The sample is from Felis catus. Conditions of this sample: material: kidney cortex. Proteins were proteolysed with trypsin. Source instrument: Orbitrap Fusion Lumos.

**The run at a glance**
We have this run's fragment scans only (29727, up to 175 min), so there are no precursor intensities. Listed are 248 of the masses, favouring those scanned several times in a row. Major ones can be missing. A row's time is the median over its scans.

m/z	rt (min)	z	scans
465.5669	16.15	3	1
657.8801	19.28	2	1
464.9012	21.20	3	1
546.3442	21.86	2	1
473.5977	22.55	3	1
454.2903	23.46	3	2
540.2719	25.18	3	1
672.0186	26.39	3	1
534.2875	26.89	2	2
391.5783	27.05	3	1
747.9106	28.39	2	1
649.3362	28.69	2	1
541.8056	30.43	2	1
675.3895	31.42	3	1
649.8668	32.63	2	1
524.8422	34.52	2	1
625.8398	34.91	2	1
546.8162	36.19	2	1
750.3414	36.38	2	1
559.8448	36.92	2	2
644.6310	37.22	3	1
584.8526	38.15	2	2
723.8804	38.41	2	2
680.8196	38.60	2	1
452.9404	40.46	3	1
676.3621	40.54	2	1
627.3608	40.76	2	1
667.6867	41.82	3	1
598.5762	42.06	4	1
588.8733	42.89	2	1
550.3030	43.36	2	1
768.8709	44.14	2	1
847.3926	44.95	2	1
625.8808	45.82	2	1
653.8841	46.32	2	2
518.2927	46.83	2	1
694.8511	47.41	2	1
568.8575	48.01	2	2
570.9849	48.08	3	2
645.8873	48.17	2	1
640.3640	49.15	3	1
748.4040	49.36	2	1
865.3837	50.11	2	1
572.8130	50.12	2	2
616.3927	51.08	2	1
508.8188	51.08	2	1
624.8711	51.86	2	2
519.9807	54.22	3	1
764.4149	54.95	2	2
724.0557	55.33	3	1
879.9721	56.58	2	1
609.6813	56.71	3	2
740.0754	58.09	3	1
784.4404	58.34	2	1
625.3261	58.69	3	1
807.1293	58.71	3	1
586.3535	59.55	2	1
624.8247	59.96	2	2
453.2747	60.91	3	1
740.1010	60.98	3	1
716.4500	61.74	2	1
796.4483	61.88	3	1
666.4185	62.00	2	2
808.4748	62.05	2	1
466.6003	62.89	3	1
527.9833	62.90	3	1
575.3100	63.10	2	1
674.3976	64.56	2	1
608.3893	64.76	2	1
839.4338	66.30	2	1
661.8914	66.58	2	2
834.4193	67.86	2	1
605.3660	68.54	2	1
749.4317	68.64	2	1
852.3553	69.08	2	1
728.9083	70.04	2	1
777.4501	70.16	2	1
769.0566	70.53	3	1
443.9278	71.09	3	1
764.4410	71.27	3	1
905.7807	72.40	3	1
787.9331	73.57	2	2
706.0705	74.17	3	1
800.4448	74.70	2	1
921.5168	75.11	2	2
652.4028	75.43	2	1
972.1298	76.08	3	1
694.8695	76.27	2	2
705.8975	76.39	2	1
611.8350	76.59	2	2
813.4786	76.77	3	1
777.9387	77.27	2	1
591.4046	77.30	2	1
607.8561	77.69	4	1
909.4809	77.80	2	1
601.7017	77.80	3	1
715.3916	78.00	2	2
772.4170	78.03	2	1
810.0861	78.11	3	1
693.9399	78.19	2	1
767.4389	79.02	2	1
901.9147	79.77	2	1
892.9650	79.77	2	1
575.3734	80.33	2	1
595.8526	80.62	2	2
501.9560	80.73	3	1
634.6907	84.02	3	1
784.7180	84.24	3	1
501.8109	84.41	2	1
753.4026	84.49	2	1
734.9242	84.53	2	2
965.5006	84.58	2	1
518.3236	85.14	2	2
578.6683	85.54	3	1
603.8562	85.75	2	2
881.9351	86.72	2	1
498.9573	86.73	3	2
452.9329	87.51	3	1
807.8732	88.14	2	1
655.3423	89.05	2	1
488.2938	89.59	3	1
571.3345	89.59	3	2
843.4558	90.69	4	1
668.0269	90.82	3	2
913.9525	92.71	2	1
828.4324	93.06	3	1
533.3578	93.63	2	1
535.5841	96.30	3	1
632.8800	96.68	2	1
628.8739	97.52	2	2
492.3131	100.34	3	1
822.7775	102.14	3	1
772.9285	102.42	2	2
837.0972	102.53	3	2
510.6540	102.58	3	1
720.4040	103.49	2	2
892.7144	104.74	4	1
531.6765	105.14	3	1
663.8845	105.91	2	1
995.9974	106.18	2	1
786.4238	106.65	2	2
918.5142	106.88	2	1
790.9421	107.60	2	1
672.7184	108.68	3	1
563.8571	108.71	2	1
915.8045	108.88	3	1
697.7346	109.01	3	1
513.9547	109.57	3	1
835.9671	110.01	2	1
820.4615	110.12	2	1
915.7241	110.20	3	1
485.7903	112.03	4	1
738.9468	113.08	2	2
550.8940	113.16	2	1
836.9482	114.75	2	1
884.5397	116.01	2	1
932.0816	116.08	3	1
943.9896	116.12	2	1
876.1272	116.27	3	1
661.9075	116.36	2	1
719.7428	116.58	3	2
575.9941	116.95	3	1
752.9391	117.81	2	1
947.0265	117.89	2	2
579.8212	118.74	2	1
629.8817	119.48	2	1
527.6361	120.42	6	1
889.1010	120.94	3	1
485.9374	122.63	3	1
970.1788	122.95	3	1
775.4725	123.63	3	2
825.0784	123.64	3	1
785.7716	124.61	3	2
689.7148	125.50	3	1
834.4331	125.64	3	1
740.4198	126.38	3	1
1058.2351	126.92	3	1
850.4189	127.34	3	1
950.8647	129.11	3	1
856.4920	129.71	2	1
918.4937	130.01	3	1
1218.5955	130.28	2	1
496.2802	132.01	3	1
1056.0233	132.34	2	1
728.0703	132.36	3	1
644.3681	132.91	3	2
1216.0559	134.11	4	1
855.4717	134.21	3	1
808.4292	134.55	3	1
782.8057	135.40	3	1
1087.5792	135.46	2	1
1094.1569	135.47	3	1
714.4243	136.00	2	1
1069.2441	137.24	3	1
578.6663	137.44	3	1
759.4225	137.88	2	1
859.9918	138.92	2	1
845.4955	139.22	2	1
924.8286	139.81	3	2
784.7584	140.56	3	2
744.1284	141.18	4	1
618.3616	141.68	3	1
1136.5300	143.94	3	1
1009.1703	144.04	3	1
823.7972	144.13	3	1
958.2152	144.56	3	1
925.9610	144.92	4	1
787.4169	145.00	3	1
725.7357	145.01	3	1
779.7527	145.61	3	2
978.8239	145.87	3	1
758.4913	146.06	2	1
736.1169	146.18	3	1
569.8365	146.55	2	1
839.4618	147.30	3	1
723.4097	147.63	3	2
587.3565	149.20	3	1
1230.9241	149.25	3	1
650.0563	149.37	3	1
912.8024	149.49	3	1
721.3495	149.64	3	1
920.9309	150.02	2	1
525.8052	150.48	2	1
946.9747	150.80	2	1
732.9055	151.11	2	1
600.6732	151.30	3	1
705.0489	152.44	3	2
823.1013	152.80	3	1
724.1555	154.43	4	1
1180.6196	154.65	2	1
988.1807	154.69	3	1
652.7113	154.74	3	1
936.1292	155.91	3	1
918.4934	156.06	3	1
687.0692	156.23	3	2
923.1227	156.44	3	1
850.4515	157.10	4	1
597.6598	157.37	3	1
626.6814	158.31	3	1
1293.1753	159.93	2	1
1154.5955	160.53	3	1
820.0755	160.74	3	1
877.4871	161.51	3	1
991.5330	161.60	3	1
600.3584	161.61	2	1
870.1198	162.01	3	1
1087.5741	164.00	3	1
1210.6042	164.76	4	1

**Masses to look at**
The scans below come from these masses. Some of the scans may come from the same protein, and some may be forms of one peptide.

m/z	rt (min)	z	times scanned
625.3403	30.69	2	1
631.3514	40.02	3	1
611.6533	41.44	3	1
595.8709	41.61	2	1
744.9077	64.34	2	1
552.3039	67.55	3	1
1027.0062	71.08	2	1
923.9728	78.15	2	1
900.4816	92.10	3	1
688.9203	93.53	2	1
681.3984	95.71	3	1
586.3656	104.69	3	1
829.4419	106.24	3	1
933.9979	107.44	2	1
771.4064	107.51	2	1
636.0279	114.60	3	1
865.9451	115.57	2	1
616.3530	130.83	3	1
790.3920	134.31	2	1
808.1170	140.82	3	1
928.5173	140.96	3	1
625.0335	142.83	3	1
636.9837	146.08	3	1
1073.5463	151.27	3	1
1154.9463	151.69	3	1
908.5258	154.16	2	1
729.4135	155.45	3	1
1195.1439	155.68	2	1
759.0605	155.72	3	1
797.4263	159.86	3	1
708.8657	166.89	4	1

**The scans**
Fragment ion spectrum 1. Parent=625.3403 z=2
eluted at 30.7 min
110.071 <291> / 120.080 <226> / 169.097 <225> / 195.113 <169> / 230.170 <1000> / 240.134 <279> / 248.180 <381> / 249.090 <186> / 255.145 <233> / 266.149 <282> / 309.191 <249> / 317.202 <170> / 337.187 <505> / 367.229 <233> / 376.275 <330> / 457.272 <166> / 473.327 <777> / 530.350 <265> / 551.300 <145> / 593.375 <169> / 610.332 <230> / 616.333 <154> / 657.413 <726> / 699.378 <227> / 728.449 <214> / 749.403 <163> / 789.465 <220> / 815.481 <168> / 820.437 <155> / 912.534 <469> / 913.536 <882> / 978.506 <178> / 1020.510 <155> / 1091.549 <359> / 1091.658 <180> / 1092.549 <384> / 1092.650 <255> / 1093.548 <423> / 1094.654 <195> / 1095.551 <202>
Peak assignments: y7+ = 699.378, b1+ +(+229.16)-S = 317.202, b3+ +FS = 551.300, b5+ +PT = 749.403, b6+ +A = 820.437, b8+ +AS = 978.506, y2-NH3+ = 255.145, precursor-H2O++ = 616.333, imm(F) = 120.080, intact tag = 230.170
Top hit: (+229.16)-SFSPTAASPR
Conf.: 90%
Alternative assignments: none found

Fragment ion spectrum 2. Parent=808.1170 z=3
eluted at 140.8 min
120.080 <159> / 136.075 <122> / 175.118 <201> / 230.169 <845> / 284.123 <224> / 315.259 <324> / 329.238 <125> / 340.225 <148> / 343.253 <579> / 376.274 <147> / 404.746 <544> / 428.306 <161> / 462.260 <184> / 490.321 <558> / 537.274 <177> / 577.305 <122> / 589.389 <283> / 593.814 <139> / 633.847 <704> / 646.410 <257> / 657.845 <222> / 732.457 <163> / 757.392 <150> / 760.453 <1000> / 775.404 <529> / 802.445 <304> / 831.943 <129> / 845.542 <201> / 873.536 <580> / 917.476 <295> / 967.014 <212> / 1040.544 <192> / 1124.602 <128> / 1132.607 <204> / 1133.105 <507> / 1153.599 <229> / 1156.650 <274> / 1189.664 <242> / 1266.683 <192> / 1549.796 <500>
Peak assignments: y1+ +R = 175.118, y3++ +FK(+229.16) = 340.225, y4++ +E = 404.746, y5++ +D = 462.260, y7+ +TE = 1153.599, y7++ = 577.305, y8+ +I = 1266.683, y8++ = 633.847, y11+ +PAD = 1549.796, y11++ = 775.404, y12++ +L = 831.943, y14++ +GN = 917.476, y15++ +V = 967.014, y16++ +F = 1040.544, b1+ +(+229.16)-L = 343.253, b2+ +F = 490.321, b3+ +V = 589.389, b4+ +G = 646.410, b5+ +N = 760.453, b6+ +L = 873.536, b9+ +PAD = 1156.650, b16++ = 1124.602, a1+ = 315.259, a5+ = 732.457, a6+ = 845.542, precursor-NH3+++ = 802.445, internal PAD = 284.123, imm(F) = 120.080, intact tag = 230.169
Top hit: (+229.16)-LFVGNLPADITEDEFK(+229.16)R
Conf.: 99%
Alternative assignments: none found

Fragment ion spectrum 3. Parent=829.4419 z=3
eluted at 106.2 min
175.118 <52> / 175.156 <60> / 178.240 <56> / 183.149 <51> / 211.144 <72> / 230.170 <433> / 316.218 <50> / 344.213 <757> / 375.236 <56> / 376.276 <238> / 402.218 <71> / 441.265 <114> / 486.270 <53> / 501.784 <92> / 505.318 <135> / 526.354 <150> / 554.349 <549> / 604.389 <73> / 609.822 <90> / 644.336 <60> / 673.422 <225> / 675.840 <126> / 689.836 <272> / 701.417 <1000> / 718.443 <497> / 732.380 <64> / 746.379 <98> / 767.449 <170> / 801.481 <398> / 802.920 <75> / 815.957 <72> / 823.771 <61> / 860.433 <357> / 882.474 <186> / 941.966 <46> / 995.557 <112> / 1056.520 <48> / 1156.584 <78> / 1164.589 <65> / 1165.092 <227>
Peak assignments: y1+ +K(+229.16) = 376.276, y2+ +E = 505.318, y3+ +V = 604.389, y4+ +Y = 767.449, y5+ +D = 882.474, y6+ +I = 995.557, b2+ +(+229.16)-GD = 402.218, b5++ +NK(+229.16)E = 501.784, b7++ +SE = 609.822, b8++ +C(+57.02) = 689.836, b9++ +I = 746.379, b10++ +I = 802.920, b11++ +D = 860.433, b12++ +Y = 941.966, precursor-NH3+++ = 823.771, intact tag = 230.170
Top hit: (+229.16)-GDNK(+229.16)ESEC(+57.02)IIDYVEK(+229.16)
Conf.: 99%
Alternative assignments: none found

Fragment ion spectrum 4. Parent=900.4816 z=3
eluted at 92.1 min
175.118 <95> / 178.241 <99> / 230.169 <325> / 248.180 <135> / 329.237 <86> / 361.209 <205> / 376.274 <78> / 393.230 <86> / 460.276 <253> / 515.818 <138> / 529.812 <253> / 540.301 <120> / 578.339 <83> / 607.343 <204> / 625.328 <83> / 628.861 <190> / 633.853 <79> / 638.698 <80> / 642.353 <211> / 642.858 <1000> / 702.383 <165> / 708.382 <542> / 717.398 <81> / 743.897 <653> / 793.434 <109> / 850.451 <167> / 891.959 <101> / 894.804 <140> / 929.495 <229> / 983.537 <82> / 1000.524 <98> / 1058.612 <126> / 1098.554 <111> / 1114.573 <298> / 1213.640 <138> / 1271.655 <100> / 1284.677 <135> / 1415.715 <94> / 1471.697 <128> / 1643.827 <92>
Peak assignments: y1+ +R = 175.118, y5+ = 642.353, y8+ +SSI = 929.495, y9+ +A = 1000.524, y10+ +N = 1114.573, y11+ +V = 1213.640, y12+ +A = 1284.677, y13+ +M = 1415.715, b1+ +(+229.16)-V = 329.237, b5+ = 1058.612, b5++ = 529.812, b6++ +P = 578.339, b7++ +E = 642.858, b8++ +M = 708.382, b9++ +A = 743.897, b10++ +V = 793.434, b11++ +N = 850.451, y5-NH3+ = 625.328, b7-H2O++ = 633.853, precursor-NH3+++ = 894.804, intact tag = 230.169
Top hit: (+229.16)-VK(+229.16)EENPEMAVNASSIPEQIR
Conf.: 99%
Alternative assignments: none found

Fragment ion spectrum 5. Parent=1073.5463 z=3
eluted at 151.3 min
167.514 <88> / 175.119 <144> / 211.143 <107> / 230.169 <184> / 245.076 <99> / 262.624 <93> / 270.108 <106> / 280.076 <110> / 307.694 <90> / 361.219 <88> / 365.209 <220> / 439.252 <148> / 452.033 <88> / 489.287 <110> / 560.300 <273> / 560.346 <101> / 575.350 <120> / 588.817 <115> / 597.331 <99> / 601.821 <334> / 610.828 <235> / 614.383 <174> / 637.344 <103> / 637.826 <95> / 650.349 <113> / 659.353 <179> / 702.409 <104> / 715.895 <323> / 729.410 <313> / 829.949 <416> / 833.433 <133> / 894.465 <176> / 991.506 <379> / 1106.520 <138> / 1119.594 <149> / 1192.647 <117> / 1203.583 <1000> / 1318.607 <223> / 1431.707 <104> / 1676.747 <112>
Peak assignments: y1+ +R = 175.119, y3+ +VS = 361.219, y5+ +LT = 575.350, y7+ +EE = 833.433, y9+ +SA = 991.506, y10+ +D = 1106.520, y11+ +P = 1203.583, y12+ +D = 1318.607, y13+ +I = 1431.707, b3+ +(+229.16)-RLD = 614.383, b3++ = 307.694, b4+ +D = 729.410, b4++ = 365.209, b7+ +YLN = 1119.594, b7++ = 560.300, b8++ +T = 610.828, b9++ +P = 659.353, b10++ +L = 715.895, b12++ +LD = 829.949, b13++ +E = 894.465, b8-H2O++ = 601.821, b9-H2O++ = 650.349, internal PL = 211.143, internal DE = 245.076, internal PLLD = 439.252, intact tag = 230.169
Top hit: (+229.16)-RLDDYLNTPLLDEIDPDSAEELTVSR
Conf.: 99%
Alternative assignments: none found

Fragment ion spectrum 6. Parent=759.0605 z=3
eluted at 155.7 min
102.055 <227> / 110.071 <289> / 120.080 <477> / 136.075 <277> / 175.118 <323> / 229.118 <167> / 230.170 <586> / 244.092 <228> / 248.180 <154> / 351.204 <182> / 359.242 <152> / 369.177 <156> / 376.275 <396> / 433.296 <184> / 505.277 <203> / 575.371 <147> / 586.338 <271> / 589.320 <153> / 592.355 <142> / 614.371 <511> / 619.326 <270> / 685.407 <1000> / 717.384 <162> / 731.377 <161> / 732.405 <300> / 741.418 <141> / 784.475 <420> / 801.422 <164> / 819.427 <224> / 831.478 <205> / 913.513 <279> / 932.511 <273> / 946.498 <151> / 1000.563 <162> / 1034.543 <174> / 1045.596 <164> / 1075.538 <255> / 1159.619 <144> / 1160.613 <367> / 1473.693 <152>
Peak assignments: y1+ +R = 175.118, y3+ +AL = 359.242, y5+ +ME = 619.326, y6+ +I = 732.405, y7+ +V = 831.478, y8+ +D = 946.498, y9+ +E = 1075.538, b4+ = 614.371, b5+ +A = 685.407, b6+ +V = 784.475, b7+ +E = 913.513, y13-H2O+ = 1473.693, imm(E) = 102.055, intact tag = 230.170
Top hit: (+229.16)-VVADAVETGEEDVIMEALR
Conf.: 99%
Alternative assignments: none found

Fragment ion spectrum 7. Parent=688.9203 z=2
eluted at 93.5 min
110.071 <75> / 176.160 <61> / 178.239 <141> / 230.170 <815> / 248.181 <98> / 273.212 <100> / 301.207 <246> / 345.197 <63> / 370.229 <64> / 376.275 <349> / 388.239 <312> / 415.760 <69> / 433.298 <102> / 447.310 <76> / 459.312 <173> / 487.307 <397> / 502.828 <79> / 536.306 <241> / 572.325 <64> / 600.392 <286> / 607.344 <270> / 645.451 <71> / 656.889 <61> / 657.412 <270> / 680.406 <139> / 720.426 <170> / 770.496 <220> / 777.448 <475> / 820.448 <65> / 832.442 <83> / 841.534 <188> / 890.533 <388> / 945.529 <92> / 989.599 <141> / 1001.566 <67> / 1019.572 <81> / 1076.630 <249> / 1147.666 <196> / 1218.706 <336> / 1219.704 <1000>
Peak assignments: y1+ +K(+229.16) = 376.275, y2+ +C(+57.02) = 536.306, y3+ +A = 607.344, y4+ +L = 720.426, y5+ +G = 777.448, y6+ +L = 890.533, y7+ +V = 989.599, y8+ +S = 1076.630, b1+ +(+229.16)-A = 301.207, b2+ +S = 388.239, b3+ +V = 487.307, b4+ +L = 600.392, b5+ +G = 657.412, b6+ +L = 770.496, b7+ +A = 841.534, b8+ +C(+57.02) = 1001.566, b2-H2O+ = 370.229, a1+ = 273.212, a3+ = 459.312, precursor-NH3++ = 680.406, intact tag = 230.170
Top hit: (+229.16)-ASVLGLAC(+57.02)K(+229.16)
Conf.: 99%
Alternative assignments: none found

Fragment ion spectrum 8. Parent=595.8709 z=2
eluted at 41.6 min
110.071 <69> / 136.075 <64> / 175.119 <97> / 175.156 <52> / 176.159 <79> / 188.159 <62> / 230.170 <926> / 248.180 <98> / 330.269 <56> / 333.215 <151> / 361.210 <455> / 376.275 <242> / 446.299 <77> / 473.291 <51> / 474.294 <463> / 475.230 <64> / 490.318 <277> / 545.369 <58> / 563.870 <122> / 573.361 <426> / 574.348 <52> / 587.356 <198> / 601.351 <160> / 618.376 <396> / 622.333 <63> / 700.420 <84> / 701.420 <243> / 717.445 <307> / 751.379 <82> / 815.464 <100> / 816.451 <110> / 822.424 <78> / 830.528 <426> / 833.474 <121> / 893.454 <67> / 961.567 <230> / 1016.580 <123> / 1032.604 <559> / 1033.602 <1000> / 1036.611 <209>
Peak assignments: y1+ +K(+229.16) = 376.275, y5+ = 717.445, y6+ +I = 830.528, b1+ +(+229.16)-M = 361.210, b2+ +I = 474.294, b6+ = 815.464, y5-NH3+ = 700.420, a1+ = 333.215, a2+ = 446.299, precursor-NH3++ = 587.356, intact tag = 230.170
Top hit: (+229.16)-MIAAQAK(+229.16)
Conf.: 25%
Alternative assignments: none found

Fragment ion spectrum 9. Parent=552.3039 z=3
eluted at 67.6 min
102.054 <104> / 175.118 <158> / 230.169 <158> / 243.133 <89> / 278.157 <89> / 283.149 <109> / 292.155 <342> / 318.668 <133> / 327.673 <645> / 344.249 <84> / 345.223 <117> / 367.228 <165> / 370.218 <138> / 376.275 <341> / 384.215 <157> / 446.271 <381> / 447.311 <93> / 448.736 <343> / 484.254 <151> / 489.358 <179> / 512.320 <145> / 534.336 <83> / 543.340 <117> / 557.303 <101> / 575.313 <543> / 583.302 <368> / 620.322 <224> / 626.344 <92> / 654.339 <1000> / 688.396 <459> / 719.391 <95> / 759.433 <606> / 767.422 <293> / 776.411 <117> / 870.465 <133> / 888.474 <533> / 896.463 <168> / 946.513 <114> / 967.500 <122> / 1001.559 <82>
Peak assignments: y1+ +R = 175.118, y3+ +GI = 345.223, y4+ +T = 446.271, y5+ +E = 575.313, y6+ +L = 688.396, y7+ +A = 759.433, y8+ +E = 888.474, y9+ +L = 1001.559, b1+ +(+229.16)-H = 367.228, b3+ +SE = 583.302, b3++ = 292.155, b4+ +A = 654.339, b4++ = 327.673, b5+ +L = 767.422, b5++ = 384.215, b6+ +E = 896.463, b6++ = 448.736, b7+ +A = 967.500, b7++ = 484.254, y5-H2O+ = 557.303, y8-H2O+ = 870.465, b3-H2O++ = 283.149, b4-H2O++ = 318.668, a4+ = 626.344, internal LE = 243.133, imm(E) = 102.054, intact tag = 230.169
Top hit: (+229.16)-HSEALEALETGIR
Conf.: 99%
Alternative assignments: none found

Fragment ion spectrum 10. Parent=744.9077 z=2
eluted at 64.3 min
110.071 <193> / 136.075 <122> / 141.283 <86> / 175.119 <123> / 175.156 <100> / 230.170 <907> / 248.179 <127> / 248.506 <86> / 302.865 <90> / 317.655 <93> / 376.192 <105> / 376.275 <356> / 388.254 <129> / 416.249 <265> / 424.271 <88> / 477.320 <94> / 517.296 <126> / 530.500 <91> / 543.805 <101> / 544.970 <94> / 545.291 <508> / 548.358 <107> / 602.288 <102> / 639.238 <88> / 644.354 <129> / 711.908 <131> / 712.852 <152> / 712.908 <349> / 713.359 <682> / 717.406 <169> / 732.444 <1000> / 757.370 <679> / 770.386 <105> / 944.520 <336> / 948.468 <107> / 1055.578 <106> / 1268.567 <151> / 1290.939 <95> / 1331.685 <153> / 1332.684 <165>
Peak assignments: y1+ +K(+229.16) = 376.275, y2+ +T = 477.320, y5+ +PTG = 732.444, y7+ +PD = 944.520, b1+ +(+229.16)-W = 416.249, b2+ +E = 545.291, b4+ +PD = 757.370, a1+ = 388.254, a2+ = 517.296, intact tag = 230.170
Top hit: (+229.16)-WEPDPTGTK(+229.16)
Conf.: 99%
Alternative assignments: none found

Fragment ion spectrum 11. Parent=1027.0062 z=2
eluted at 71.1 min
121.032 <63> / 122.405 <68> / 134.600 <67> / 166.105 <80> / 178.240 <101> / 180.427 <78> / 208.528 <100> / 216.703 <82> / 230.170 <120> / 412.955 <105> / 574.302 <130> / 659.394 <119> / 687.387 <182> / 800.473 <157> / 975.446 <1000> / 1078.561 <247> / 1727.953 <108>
Peak assignments: y9+ = 975.446, b3+ +(+229.16)-ETN = 574.302, b4+ +L = 687.387, b5+ +L = 800.473, b7+ +YD = 1078.561, a4+ = 659.394, intact tag = 230.170
Top hit: (+229.16)-ETNLLYDPQESASSNR
Conf.: 90%
Alternative assignments: none found

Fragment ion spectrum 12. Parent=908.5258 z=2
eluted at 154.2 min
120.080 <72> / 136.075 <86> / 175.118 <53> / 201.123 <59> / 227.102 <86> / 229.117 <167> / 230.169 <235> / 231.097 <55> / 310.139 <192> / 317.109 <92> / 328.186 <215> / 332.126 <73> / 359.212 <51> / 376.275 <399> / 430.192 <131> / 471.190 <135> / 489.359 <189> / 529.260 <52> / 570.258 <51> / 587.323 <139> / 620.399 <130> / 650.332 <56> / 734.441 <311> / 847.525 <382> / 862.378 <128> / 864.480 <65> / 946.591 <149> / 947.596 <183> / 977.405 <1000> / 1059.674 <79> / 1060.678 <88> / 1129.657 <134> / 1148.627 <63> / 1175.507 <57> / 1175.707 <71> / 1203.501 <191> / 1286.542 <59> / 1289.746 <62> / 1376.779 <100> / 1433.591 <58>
Peak assignments: y1+ +K(+229.16) = 376.275, y2+ +L = 489.359, y3+ +M = 620.399, y4+ +N = 734.441, y5+ +I = 847.525, y6+ +V = 946.591, y7+ +L = 1059.674, b2+ +LD = 229.117, b3+ +V = 328.186, a2+ = 201.123, internal SND = 317.109, internal LSND = 430.192, intact tag = 230.169, y7+ 13C = 1060.678
Top hit: LDVLSNDLVINMLK(+229.16)
Conf.: 99%
Alternative assignments: none found

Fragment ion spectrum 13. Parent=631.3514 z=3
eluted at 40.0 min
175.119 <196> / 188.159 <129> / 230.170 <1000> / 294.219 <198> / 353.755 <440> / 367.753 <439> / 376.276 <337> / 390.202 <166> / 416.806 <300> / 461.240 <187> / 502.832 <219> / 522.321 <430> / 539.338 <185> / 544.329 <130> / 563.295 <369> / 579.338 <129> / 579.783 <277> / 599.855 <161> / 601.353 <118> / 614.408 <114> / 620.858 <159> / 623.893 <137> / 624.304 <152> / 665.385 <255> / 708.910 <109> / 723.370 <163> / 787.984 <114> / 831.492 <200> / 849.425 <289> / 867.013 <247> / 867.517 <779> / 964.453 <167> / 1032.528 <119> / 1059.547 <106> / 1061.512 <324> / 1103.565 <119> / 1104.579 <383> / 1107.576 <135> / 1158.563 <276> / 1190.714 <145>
Peak assignments: y1+ +R = 175.119, y5+ = 563.295, y8+ +NTA = 849.425, y9+ +D = 964.453, y10+ +P = 1061.512, y11+ +P = 1158.563, y11++ = 579.783, b1++ +(+229.16)-K(+229.16) = 294.219, b2++ +F = 367.753, b5++ +PPD = 522.321, b6++ +N = 579.338, b8++ +TA = 665.385, b7-H2O++ = 620.858, intact tag = 230.170
Top hit: (+229.16)-K(+229.16)FPPDNTAPYGAR
Conf.: 99%
Alternative assignments: none found

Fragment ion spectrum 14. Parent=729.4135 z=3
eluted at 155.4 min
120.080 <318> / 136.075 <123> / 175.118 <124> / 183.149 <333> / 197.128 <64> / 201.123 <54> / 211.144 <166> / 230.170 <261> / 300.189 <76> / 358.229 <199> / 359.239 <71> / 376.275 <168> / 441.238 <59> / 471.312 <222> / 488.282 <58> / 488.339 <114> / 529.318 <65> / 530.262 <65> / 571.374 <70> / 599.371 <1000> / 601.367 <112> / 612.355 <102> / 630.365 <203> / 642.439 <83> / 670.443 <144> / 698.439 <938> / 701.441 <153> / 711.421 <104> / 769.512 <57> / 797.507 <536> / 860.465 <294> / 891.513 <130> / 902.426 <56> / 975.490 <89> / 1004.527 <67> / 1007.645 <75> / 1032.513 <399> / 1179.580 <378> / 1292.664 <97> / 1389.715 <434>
Peak assignments: y1+ +R = 175.118, y3+ +LA = 359.239, y4+ +E = 488.282, y5+ +I = 601.367, y7+ +MQ = 860.465, y8+ +D = 975.490, y9+ +G = 1032.513, y10+ +F = 1179.580, y11+ +L = 1292.664, y12+ +P = 1389.715, b1+ +(+229.16)-Q = 358.229, b2+ +L = 471.312, b3+ +Q = 599.371, b4+ +V = 698.439, b5+ +V = 797.507, b7+ +PL = 1007.645, a3+ = 571.374, a4+ = 670.443, a5+ = 769.512, internal PL-CO = 183.149, internal VP = 197.128, internal PL = 211.144, internal PLFGD = 530.262, imm(F) = 120.080, intact tag = 230.170
Top hit: (+229.16)-QLQVVPLFGDMQIELAR
Conf.: 99%
Alternative assignments: none found

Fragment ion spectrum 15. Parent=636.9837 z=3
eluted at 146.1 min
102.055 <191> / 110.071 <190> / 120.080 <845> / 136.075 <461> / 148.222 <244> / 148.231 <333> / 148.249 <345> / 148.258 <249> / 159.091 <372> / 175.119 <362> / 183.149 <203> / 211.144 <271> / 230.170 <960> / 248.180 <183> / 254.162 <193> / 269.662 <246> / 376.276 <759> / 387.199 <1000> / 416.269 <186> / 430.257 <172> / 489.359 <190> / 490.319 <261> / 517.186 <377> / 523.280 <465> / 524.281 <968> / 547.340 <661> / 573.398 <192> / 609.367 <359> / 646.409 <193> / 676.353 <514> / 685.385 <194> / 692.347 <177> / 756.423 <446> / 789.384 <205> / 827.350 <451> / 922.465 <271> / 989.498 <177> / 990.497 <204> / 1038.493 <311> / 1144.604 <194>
Peak assignments: y1+ +R = 175.119, y6+ = 789.384, y8+ +SL = 989.498, b2+ +(+229.16)-SV = 416.269, b4+ +ME = 676.353, imm(E) = 102.055, imm(W) = 159.091, intact tag = 230.170, y8+ 13C = 990.497
Top hit: (+229.16)-SVMEPM(+15.99)SLEAWLDR
Conf.: 80%
Alternative assignments: (+229.16)-SVM(+15.99)EPMSLEAWLDR, 10%
The fragments leave the site open.

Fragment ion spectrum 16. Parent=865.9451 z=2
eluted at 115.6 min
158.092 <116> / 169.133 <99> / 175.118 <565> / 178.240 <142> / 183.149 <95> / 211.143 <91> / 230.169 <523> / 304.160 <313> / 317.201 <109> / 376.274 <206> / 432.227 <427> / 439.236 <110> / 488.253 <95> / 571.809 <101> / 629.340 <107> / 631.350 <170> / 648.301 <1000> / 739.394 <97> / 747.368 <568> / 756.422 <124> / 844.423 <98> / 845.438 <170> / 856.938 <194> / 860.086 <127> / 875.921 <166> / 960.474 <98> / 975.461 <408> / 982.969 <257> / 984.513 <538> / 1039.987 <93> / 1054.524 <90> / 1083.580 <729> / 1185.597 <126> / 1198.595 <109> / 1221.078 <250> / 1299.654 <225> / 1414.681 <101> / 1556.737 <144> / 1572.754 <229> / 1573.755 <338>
Peak assignments: y1+ +R = 175.118, y2+ +E = 304.160, y6+ = 756.422, y8+ +PM = 984.513, y9+ +V = 1083.580, y11+ +TD = 1299.654, y12+ +D = 1414.681, b1+ +(+229.16)-S = 317.201, b2+ +D = 432.227, b4+ +TD = 648.301, b5+ +V = 747.368, b6+ +P = 844.423, b7+ +M = 975.461, b9+ +PL = 1185.597, y1-NH3+ = 158.092, y6-NH3+ = 739.394, precursor-H2O++ = 856.938, internal PL-CO = 183.149, internal PL = 211.143, internal PMPL = 439.236, intact tag = 230.169
Top hit: (+229.16)-SDTDVPMPLIEER
Conf.: 99%
Alternative assignments: none found

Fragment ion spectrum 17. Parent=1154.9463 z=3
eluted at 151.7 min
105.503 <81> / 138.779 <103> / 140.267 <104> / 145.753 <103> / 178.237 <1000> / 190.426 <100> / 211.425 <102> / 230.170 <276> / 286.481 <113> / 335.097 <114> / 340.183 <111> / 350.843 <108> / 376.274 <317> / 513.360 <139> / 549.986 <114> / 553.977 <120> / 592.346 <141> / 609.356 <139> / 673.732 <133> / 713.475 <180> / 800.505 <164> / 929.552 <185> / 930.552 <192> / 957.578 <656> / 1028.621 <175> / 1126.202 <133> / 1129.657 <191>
Peak assignments: y1+ +K(+229.16) = 376.274, y6+ = 957.578, b3+ +(+229.16)-GII = 513.360, b5+ +TV = 713.475, b6+ +S = 800.505, b7+ +E = 929.552, b8+ +V = 1028.621, b9+ +T = 1129.657, internal PEL = 340.183, intact tag = 230.170, b7+ 13C = 930.552
Top hit: (+229.16)-GIITVSEVTASVSSPSEEDASEVPELLEK(+229.16) as its M+2 isotope
Conf.: 90%
Alternative assignments: none found

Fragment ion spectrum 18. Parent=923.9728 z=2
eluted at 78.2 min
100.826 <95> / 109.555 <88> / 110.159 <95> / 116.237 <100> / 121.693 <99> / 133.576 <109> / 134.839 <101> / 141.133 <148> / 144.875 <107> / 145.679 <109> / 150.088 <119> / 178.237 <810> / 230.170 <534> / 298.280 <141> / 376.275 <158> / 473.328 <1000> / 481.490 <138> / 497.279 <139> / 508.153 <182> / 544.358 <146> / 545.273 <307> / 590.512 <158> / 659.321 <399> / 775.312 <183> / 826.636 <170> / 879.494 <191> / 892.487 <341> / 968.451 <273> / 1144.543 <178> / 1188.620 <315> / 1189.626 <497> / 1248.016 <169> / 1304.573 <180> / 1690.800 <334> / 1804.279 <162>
Peak assignments: y1+ +K(+229.16) = 376.275, y2+ +P = 473.328, y3+ +A = 544.358, y6+ +GFM = 879.494, y9+ +PPD = 1188.620, b3+ +(+229.16)-EGE = 545.273, b4+ +N = 659.321, b7+ +PPD = 968.451, intact tag = 230.170
Top hit: (+229.16)-EGENPPDGFMAPK(+229.16)
Conf.: 99%
Alternative assignments: none found

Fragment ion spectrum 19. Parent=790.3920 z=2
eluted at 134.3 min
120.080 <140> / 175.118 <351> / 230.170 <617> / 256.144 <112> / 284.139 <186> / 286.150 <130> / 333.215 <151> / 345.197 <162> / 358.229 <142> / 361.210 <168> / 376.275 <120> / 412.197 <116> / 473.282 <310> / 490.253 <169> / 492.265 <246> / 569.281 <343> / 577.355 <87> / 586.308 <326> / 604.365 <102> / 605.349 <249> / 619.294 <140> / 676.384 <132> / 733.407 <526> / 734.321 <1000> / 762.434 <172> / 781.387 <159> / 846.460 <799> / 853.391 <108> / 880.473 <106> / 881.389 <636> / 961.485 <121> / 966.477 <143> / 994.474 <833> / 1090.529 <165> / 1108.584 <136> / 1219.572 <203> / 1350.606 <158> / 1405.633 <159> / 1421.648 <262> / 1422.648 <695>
Peak assignments: y1+ +R = 175.118, y4+ +PWQ = 586.308, y6+ +FL = 846.460, y7+ +D = 961.485, y8+ +E = 1090.529, y9+ +E = 1219.572, b1+ +(+229.16)-M = 361.210, b2+ +E = 490.253, b3+ +E = 619.294, b4+ +D = 734.321, b5+ +F = 881.389, b6+ +L = 994.474, y2-NH3+ = 286.150, y4-NH3+ = 569.281, a1+ = 333.215, a5+ = 853.391, a6+ = 966.477, precursor-H2O++ = 781.387, internal PW-CO = 256.144, internal PW = 284.139, internal PWQ = 412.197, imm(F) = 120.080, intact tag = 230.170
Top hit: (+229.16)-MEEDFLPWQR
Conf.: 99%
Alternative assignments: none found

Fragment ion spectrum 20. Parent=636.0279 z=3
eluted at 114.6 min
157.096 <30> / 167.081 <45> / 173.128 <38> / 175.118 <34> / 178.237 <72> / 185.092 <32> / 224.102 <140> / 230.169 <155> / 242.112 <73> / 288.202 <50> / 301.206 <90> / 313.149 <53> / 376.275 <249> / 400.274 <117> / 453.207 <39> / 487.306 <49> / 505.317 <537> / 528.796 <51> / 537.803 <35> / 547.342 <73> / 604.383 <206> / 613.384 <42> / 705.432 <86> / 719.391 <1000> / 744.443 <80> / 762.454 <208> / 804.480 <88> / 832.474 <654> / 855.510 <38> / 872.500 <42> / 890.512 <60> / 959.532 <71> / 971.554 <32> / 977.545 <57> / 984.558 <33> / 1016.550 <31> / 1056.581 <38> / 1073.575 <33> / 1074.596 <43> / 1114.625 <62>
Peak assignments: y1+ +K(+229.16) = 376.275, y2+ +E = 505.317, y3+ +V = 604.383, y4+ +T = 705.432, y5+ +G = 762.454, y7+ +GA = 890.512, y8+ +S = 977.545, y9+ +P = 1074.596, y9++ = 537.803, b1+ +(+229.16)-A = 301.206, b2+ +V = 400.274, b3+ +F = 547.342, b5+ +GD = 719.391, b6+ +L = 832.474, b8+ +PS = 1016.550, b9+ +G = 1073.575, y2-H2O+ = 487.306, y5-H2O+ = 744.443, y7-H2O+ = 872.500, y8-H2O+ = 959.532, y9-H2O+ = 1056.581, y9-H2O++ = 528.796, a6+ = 804.480, internal PS-CO = 157.096, internal PS-H2O = 167.081, internal PS = 185.092, internal PSG-H2O = 224.102, internal PSG = 242.112, internal PSGA = 313.149, intact tag = 230.169
Top hit: (+229.16)-AVFGDLPSGAGTVEK(+229.16)
Conf.: 99%
Alternative assignments: none found

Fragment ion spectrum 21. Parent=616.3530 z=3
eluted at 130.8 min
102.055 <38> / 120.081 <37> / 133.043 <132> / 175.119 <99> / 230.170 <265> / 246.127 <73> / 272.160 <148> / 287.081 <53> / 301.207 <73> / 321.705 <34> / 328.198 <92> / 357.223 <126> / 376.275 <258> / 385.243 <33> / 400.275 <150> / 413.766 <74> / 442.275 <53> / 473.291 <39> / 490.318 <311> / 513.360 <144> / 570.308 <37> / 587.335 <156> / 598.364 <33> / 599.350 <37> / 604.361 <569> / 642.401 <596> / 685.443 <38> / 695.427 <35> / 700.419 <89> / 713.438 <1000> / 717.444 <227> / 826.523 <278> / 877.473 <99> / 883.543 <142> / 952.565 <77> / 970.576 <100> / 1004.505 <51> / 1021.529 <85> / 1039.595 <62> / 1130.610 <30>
Peak assignments: y1+ +K(+229.16) = 376.275, y2+ +N = 490.318, y3+ +N = 604.361, y4+ +L = 717.444, y5+ +C(+57.02) = 877.473, y7+ +GS = 1021.529, b1+ +(+229.16)-A = 301.207, b2+ +V = 400.275, b3+ +L = 513.360, b4+ +E = 642.401, b5+ +A = 713.438, b6+ +L = 826.523, b7+ +G = 883.543, b8+ +S = 970.576, b9+ +C(+57.02) = 1130.610, y2-NH3+ = 473.291, y3-NH3+ = 587.335, y4-NH3+ = 700.419, y7-NH3+ = 1004.505, b5-H2O+ = 695.427, b8-H2O+ = 952.565, a5+ = 685.443, imm(E) = 102.055, imm(C(cam)) = 133.043, intact tag = 230.170
Top hit: (+229.16)-AVLEALGSC(+57.02)LNNK(+229.16)
Conf.: 99%
Alternative assignments: none found

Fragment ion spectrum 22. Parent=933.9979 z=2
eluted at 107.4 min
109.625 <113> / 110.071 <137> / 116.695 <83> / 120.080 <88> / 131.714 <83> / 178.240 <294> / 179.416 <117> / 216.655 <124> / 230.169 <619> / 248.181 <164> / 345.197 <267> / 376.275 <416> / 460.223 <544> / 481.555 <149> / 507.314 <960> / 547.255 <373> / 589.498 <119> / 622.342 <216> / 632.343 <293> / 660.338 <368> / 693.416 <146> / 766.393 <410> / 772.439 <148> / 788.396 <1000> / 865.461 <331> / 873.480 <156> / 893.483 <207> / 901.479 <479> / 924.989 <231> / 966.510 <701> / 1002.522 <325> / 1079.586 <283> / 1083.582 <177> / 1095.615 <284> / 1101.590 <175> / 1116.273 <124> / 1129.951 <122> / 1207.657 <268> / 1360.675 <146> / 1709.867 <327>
Peak assignments: y1+ +K(+229.16) = 376.275, y2+ +M = 507.314, y3+ +D = 622.342, y5+ +GS = 766.393, y6+ +V = 865.461, y7+ +T = 966.510, y8+ +I = 1079.586, y9+ +Q = 1207.657, b1+ +(+229.16)-D = 345.197, b2+ +D = 460.223, b3+ +S = 547.255, b4+ +I = 660.338, b5+ +Q = 788.396, b6+ +I = 901.479, b7+ +T = 1002.522, b8+ +V = 1101.590, b11+ +GSD = 1360.675, b8-H2O+ = 1083.582, a4+ = 632.343, a6+ = 873.480, precursor-H2O++ = 924.989, intact tag = 230.169
Top hit: (+229.16)-DDSIQITVGSDMK(+229.16)
Conf.: 99%
Alternative assignments: none found

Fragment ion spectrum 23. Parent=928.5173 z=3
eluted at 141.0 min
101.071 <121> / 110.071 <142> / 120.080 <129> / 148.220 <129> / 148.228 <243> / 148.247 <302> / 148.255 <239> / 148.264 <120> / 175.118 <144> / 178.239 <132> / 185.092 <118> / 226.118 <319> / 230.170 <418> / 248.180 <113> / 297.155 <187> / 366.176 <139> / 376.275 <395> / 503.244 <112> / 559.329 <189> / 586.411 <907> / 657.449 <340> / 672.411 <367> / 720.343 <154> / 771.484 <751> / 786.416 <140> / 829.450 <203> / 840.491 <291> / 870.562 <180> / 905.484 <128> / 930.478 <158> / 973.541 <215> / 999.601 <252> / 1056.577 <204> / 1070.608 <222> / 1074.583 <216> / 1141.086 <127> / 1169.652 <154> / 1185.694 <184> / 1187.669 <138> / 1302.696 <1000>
Peak assignments: y1+ +K(+229.16) = 376.275, y3+ +PL = 586.411, y4+ +A = 657.449, y6+ +VN = 870.562, y7+ +E = 999.601, y9+ +SV = 1185.694, y18++ = 1056.577, b3+ +(+229.16)-EVT = 559.329, b4+ +I = 672.411, b5+ +V = 771.484, b7+ +SD = 973.541, b8+ +T = 1074.583, b9+ +I = 1187.669, b10+ +D = 1302.696, b6-H2O+ = 840.491, b9-H2O+ = 1169.652, internal PQ = 226.118, internal PQA = 297.155, imm(Q) = 101.071, intact tag = 230.170
Top hit: (+229.16)-EVTIVSDTIDPQASVEVNAPLK(+229.16)
Conf.: 99%
Alternative assignments: none found

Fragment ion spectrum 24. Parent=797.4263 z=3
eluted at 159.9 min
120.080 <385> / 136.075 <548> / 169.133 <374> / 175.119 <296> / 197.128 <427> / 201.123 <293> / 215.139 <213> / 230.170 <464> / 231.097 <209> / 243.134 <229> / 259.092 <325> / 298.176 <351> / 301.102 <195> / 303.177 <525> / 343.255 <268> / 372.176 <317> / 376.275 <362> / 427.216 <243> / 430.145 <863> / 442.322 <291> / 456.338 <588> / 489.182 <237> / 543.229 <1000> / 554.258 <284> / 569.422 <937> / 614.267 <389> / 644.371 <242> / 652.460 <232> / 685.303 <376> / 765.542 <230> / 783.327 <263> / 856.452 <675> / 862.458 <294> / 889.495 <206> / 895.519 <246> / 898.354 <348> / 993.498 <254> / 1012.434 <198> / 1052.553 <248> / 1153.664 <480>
Peak assignments: y1+ +R = 175.119, y4+ +SEY = 554.258, y7+ +GGN(+0.98) = 783.327, y8+ +D = 898.354, b1+ +(+229.16)-L = 343.255, b2+ +V = 442.322, b4+ +PL = 652.460, b5+ +L = 765.542, b9+ = 1153.664, imm(Y) = 136.075, intact tag = 230.170
Top hit: (+229.16)-LVPLLDTGDIIIDGGN(+0.98)SEYR
Conf.: 85%
Alternative assignments: none found

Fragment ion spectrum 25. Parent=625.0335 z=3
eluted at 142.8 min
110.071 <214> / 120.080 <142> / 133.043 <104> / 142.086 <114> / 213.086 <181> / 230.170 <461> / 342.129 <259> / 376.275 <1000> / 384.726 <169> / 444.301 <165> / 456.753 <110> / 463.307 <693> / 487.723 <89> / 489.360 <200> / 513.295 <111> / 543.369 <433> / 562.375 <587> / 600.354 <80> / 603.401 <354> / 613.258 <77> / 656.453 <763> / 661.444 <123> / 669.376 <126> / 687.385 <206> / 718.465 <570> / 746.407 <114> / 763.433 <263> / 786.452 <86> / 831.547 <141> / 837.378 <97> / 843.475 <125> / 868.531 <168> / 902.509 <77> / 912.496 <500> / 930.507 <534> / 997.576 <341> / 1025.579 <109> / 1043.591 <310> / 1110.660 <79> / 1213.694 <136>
Peak assignments: y1+ +K(+229.16) = 376.275, y2+ +L = 489.360, y3+ +N = 603.401, y4+ +C(+57.02) = 763.433, b2+ +(+229.16)-LT = 444.301, b3+ +V = 543.369, b4+ +L = 656.453, b6+ +PD = 868.531, b7+ +E = 997.576, b8+ +L = 1110.660, y4-NH3+ = 746.407, internal PDE = 342.129, imm(C(cam)) = 133.043, intact tag = 230.170
Top hit: (+229.16)-LTVLPDELC(+57.02)NLK(+229.16)
Conf.: 99%
Alternative assignments: none found
Probable co-eluting peptide: (+229.16)-IQESVGSIIGVVSK(+229.16)/3 at m/z 625.38, with y2+ = 463.307, y3+ = 562.375, b3+ = 600.354, y4+ = 661.444, b4+ = 687.385, y5+ = 718.465, b5+ = 786.452, y6+ = 831.547, b6+ = 843.475, b7+ = 930.507, b8+ = 1043.591, b10+ = 1213.694

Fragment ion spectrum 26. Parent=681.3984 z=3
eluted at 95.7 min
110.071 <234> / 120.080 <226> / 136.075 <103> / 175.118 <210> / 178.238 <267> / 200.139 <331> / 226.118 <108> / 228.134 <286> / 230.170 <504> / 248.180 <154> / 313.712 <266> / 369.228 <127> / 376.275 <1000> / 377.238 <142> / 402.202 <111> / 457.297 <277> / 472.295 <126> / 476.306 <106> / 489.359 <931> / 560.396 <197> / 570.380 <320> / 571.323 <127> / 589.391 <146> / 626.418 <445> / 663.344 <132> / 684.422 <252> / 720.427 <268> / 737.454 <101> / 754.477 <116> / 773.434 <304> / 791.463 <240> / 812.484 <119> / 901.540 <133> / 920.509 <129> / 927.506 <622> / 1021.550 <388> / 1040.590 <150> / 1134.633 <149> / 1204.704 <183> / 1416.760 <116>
Peak assignments: y1+ +K(+229.16) = 376.275, y2+ +I = 489.359, y3+ +H = 626.418, y3++ = 313.712, y4+ +Q = 754.477, y5+ +F = 901.540, b2+ +(+229.16)-QV = 457.297, b3+ +L = 570.380, b4+ +N = 684.422, b5+ +Q = 812.484, b6+ +D = 927.506, b7+ +L = 1040.590, b10+ +TFQ = 1416.760, y4-NH3+ = 737.454, y4-NH3++ = 369.228, internal LN-CO = 200.139, internal LN = 228.134, imm(H) = 110.071, imm(F) = 120.080, intact tag = 230.170
Top hit: (+229.16)-QVLNQDLTFQHIK(+229.16)
Conf.: 99%
Alternative assignments: none found

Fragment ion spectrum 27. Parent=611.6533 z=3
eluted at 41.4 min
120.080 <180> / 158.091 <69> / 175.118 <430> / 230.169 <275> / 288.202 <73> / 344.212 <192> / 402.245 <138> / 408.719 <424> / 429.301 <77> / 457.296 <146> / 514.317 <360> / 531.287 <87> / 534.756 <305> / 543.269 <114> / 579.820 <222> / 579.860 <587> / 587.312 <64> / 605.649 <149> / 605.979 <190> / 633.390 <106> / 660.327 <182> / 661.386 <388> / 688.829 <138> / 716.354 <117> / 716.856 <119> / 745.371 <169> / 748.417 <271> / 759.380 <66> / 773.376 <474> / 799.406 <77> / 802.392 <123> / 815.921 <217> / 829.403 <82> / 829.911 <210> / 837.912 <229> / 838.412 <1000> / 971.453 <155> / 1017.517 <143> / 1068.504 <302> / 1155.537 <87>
Peak assignments: y1+ +R = 175.118, y2+ +I = 288.202, y3+ +N = 402.245, y4+ +E = 531.287, y5+ +E = 660.327, y6++ +R = 408.719, y9++ +PGD = 543.269, y12++ +GFS = 688.829, y13++ +L = 745.371, b1+ +(+229.16)-N = 344.212, b2+ +L = 457.296, b3+ +G = 514.317, b4+ +F = 661.386, b5+ +S = 748.417, b8+ +PGD = 1017.517, b9++ +R = 587.312, b11++ +EE = 716.354, b12++ +N = 773.376, b13++ +I = 829.911, y1-NH3+ = 158.091, y6-NH3+ = 799.406, y8-NH3+ = 971.453, y9-NH3+ = 1068.504, y9-NH3++ = 534.756, y10-NH3+ = 1155.537, a2+ = 429.301, a4+ = 633.390, precursor-H2O+++ = 605.649, precursor-NH3+++ = 605.979, imm(F) = 120.080, intact tag = 230.169, b11++ 13C = 716.856
Top hit: (+229.16)-NLGFSPGDREENIR
Conf.: 99%
Alternative assignments: none found

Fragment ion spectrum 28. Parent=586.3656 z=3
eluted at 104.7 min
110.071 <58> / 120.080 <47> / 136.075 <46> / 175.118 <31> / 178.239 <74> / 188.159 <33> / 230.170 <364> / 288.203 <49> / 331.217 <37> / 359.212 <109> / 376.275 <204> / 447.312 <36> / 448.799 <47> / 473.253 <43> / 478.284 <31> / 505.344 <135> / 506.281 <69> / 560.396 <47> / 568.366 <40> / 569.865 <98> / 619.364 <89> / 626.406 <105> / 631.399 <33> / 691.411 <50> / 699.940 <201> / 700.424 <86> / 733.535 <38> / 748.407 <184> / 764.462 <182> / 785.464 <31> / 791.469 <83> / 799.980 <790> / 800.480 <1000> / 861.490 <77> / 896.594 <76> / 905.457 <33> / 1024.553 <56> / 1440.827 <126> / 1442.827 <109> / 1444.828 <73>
Peak assignments: y1+ +K(+229.16) = 376.275, y2+ +K(+229.16) = 733.535, y3+ +Y = 896.594, y3++ = 448.799, y4++ +I = 505.344, y5++ +E = 569.865, y6++ +L = 626.406, y7++ +F = 699.940, b1+ +(+229.16)-E = 359.212, b2+ +F = 506.281, b3+ +L = 619.364, b4+ +E = 748.407, b5+ +I = 861.490, b6+ +Y = 1024.553, b7++ +K(+229.16) = 691.411, a1+ = 331.217, a2+ = 478.284, imm(F) = 120.080, imm(Y) = 136.075, intact tag = 230.170
Top hit: (+229.16)-EFLEIYK(+229.16)K(+229.16)
Conf.: 99%
Alternative assignments: none found

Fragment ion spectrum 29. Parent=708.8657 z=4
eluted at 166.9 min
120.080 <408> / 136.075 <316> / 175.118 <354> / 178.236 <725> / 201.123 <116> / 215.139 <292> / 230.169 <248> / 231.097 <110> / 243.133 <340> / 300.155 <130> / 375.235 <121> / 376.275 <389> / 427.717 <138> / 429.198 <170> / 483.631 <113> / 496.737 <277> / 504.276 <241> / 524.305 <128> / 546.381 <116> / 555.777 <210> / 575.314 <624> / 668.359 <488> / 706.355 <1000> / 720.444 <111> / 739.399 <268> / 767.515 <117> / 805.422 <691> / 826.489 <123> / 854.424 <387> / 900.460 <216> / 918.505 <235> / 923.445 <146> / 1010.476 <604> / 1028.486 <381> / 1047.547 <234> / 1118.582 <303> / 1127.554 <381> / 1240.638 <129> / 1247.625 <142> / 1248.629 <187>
Peak assignments: y1+ +R = 175.118, y3+ +TV = 375.235, y4+ +E = 504.276, y5+ +A = 575.314, y6+ +M = 706.355, y7+ +V = 805.422, y8+ +L = 918.505, y9+ +E = 1047.547, y10+ +A = 1118.582, y11+ +E = 1247.625, y21++++ = 555.777, b2+ +(+229.16)-FF = 524.305, b4+ +SG = 668.359, b5+ +A = 739.399, b6+ +D = 854.424, b8+ +SS = 1028.486, b9+ +V = 1127.554, b10+ +L = 1240.638, b7-H2O+ = 923.445, b8-H2O+ = 1010.476, internal TV = 201.123, internal LT = 215.139, internal TE = 231.097, internal LE = 243.133, imm(F) = 120.080, intact tag = 230.169, y11+ 13C = 1248.629
Top hit: (+229.16)-FFSGADSSVLELTEAELVMAETVR as its M+2 isotope
Conf.: 99%
Alternative assignments: none found

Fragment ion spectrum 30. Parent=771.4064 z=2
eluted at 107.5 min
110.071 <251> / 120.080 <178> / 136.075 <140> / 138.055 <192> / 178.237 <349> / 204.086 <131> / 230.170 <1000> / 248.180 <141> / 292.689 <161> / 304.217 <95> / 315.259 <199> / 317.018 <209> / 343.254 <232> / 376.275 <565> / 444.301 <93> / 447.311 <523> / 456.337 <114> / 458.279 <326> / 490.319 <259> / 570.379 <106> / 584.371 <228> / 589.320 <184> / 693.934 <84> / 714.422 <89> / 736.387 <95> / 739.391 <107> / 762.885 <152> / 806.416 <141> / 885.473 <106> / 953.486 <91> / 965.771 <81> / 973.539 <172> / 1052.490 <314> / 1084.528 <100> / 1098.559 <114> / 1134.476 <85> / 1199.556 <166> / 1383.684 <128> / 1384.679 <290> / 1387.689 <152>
Peak assignments: y1+ +K(+229.16) = 376.275, y2+ +N = 490.319, y5+ +SND = 806.416, y6+ +F = 953.486, y7+ +M = 1084.528, y8+ +D = 1199.556, b1+ +(+229.16)-L = 343.254, b2+ +D = 458.279, b3+ +M = 589.320, b4+ +F = 736.387, b7+ +SND = 1052.490, a1+ = 315.259, precursor-NH3++ = 762.885, imm(F) = 120.080, intact tag = 230.170
Top hit: (+229.16)-LDMFSNDNK(+229.16)
Conf.: 99%
Alternative assignments: none found

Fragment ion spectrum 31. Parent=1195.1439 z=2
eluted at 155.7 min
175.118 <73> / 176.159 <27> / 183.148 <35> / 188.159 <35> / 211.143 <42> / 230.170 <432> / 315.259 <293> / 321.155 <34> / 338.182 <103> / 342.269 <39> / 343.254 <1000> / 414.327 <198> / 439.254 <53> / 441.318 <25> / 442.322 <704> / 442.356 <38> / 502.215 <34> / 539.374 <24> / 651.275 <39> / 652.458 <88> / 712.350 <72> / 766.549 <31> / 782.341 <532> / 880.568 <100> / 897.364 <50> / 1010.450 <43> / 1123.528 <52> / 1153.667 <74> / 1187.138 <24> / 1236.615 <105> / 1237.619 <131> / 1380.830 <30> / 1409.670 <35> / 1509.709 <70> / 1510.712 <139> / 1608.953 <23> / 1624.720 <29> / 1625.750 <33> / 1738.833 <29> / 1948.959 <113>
Compared with scan 24, the neutral mass is about 0.98 Da lighter. Recurring here: that scan's b1+, b2+, b4+, b9+ and y1+. Shifted by that mass: that scan's y7+ to 782.341, y8+ to 897.364.
Peak assignments: y1+ +R = 175.118, y2+ +Y = 338.182, y7+ = 782.341, y8+ +D = 897.364, y9+ +I = 1010.450, y10+ +I = 1123.528, y11+ +I = 1236.615, y14+ +TGD = 1509.709, b1+ +(+229.16)-L = 343.254, b2+ +V = 442.322, b3+ +P = 539.374, b4+ +L = 652.458, b6+ +LD = 880.568, b9+ +TGD = 1153.667, y2-NH3+ = 321.155, y5-NH3+ = 651.275, a1+ = 315.259, a2+ = 414.327, internal PL-CO = 183.148, internal PL = 211.143, internal PLLD = 439.254, intact tag = 230.170, y11+ 13C = 1237.619
Top hit: (+229.16)-LVPLLDTGDIIIDGGNSEYR
Conf.: 99%
Alternative assignments: none found

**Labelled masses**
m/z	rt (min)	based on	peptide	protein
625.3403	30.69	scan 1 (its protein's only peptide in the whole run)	(+229.16)-SFSPTAASPR	PLEKHG3 (rests on one peptide)
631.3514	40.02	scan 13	(+229.16)-K(+229.16)FPPDNTAPYGAR	FBP1
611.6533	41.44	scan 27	(+229.16)-NLGFSPGDREENIR	PAPSS2
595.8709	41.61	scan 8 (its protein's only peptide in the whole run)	(+229.16)-MIAAQAK(+229.16) (only a guess)	MAB21L2, if the peptide is right (rests on one peptide)
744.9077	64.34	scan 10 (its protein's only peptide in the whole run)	(+229.16)-WEPDPTGTK(+229.16)	APLP2 (rests on one peptide)
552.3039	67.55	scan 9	(+229.16)-HSEALEALETGIR	FARP1
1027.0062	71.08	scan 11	(+229.16)-ETNLLYDPQESASSNR	ENPEP
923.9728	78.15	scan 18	(+229.16)-EGENPPDGFMAPK(+229.16)	PAPSS2
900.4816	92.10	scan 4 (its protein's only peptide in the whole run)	(+229.16)-VK(+229.16)EENPEMAVNASSIPEQIR	STK39 (rests on one peptide)
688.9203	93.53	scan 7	(+229.16)-ASVLGLAC(+57.02)K(+229.16)	ENPEP
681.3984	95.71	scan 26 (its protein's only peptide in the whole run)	(+229.16)-QVLNQDLTFQHIK(+229.16)	LYPLAL1 (rests on one peptide)
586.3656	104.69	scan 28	(+229.16)-EFLEIYK(+229.16)K(+229.16)	FBP1
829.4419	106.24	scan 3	(+229.16)-GDNK(+229.16)ESEC(+57.02)IIDYVEK(+229.16)	ALDH1L1
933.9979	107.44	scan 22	(+229.16)-DDSIQITVGSDMK(+229.16)	AASS
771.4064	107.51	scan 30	(+229.16)-LDMFSNDNK(+229.16)	LRBA
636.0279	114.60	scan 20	(+229.16)-AVFGDLPSGAGTVEK(+229.16)	GALM
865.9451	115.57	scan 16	(+229.16)-SDTDVPMPLIEER	C9orf64
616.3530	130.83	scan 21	(+229.16)-AVLEALGSC(+57.02)LNNK(+229.16)	SHMT1
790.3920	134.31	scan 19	(+229.16)-MEEDFLPWQR	ENPEP
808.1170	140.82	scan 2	(+229.16)-LFVGNLPADITEDEFK(+229.16)R	SFPQ
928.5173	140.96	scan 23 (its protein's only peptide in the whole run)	(+229.16)-EVTIVSDTIDPQASVEVNAPLK(+229.16)	FAM185A (rests on one peptide)
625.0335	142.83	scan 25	(+229.16)-LTVLPDELC(+57.02)NLK(+229.16)	LRRC57
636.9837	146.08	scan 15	(+229.16)-SVMEPM(+15.99)SLEAWLDR (site uncertain)	HAAO
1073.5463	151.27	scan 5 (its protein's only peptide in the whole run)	(+229.16)-RLDDYLNTPLLDEIDPDSAEELTVSR	CLIC2 (rests on one peptide)
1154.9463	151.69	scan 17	(+229.16)-GIITVSEVTASVSSPSEEDASEVPELLEK(+229.16) as its M+2 isotope	LRBA
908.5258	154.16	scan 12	LDVLSNDLVINMLK(+229.16)	FBP1
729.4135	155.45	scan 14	(+229.16)-QLQVVPLFGDMQIELAR	CYFIP1
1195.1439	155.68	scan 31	(+229.16)-LVPLLDTGDIIIDGGNSEYR	PGD
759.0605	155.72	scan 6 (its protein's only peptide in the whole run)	(+229.16)-VVADAVETGEEDVIMEALR	RIC8A (rests on one peptide)
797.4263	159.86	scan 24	(+229.16)-LVPLLDTGDIIIDGGN(+0.98)SEYR	PGD
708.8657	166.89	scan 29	(+229.16)-FFSGADSSVLELTEAELVMAETVR as its M+2 isotope	ALDH1L1

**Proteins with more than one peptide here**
- Scans 3 and 29: 2 peptides of 10-formyltetrahydrofolate dehydrogenase (ALDH1L1, A0ABI7XFW3). These scans cover residues 305-328 and 397-411 of its 902 residues.
- Scans 7, 11 and 19: 3 peptides of Aminopeptidase (ENPEP, A0ABI7YXB6). These scans cover residues 364-379, 680-689 and 741-749 of its 952 residues.
- Scans 12, 13 and 28: 3 peptides of Fructose-1,6-bisphosphatase 1 (FBP1, A0ABI7WF20). These scans cover residues 74-87, 232-244 and 327-334 of its 338 residues.
- Scans 17 and 30: 2 peptides of LPS responsive beige-like anchor protein (LRBA, A0ABI7YHW0). These scans cover residues 1068-1096 and 1141-1149 of its 2871 residues.
- Scans 18 and 27: 2 peptides of 3'-phosphoadenosine 5'-phosphosulfate synthase 2 (PAPSS2, A0ABI7WD07). These scans cover residues 99-112 and 598-610 of its 626 residues.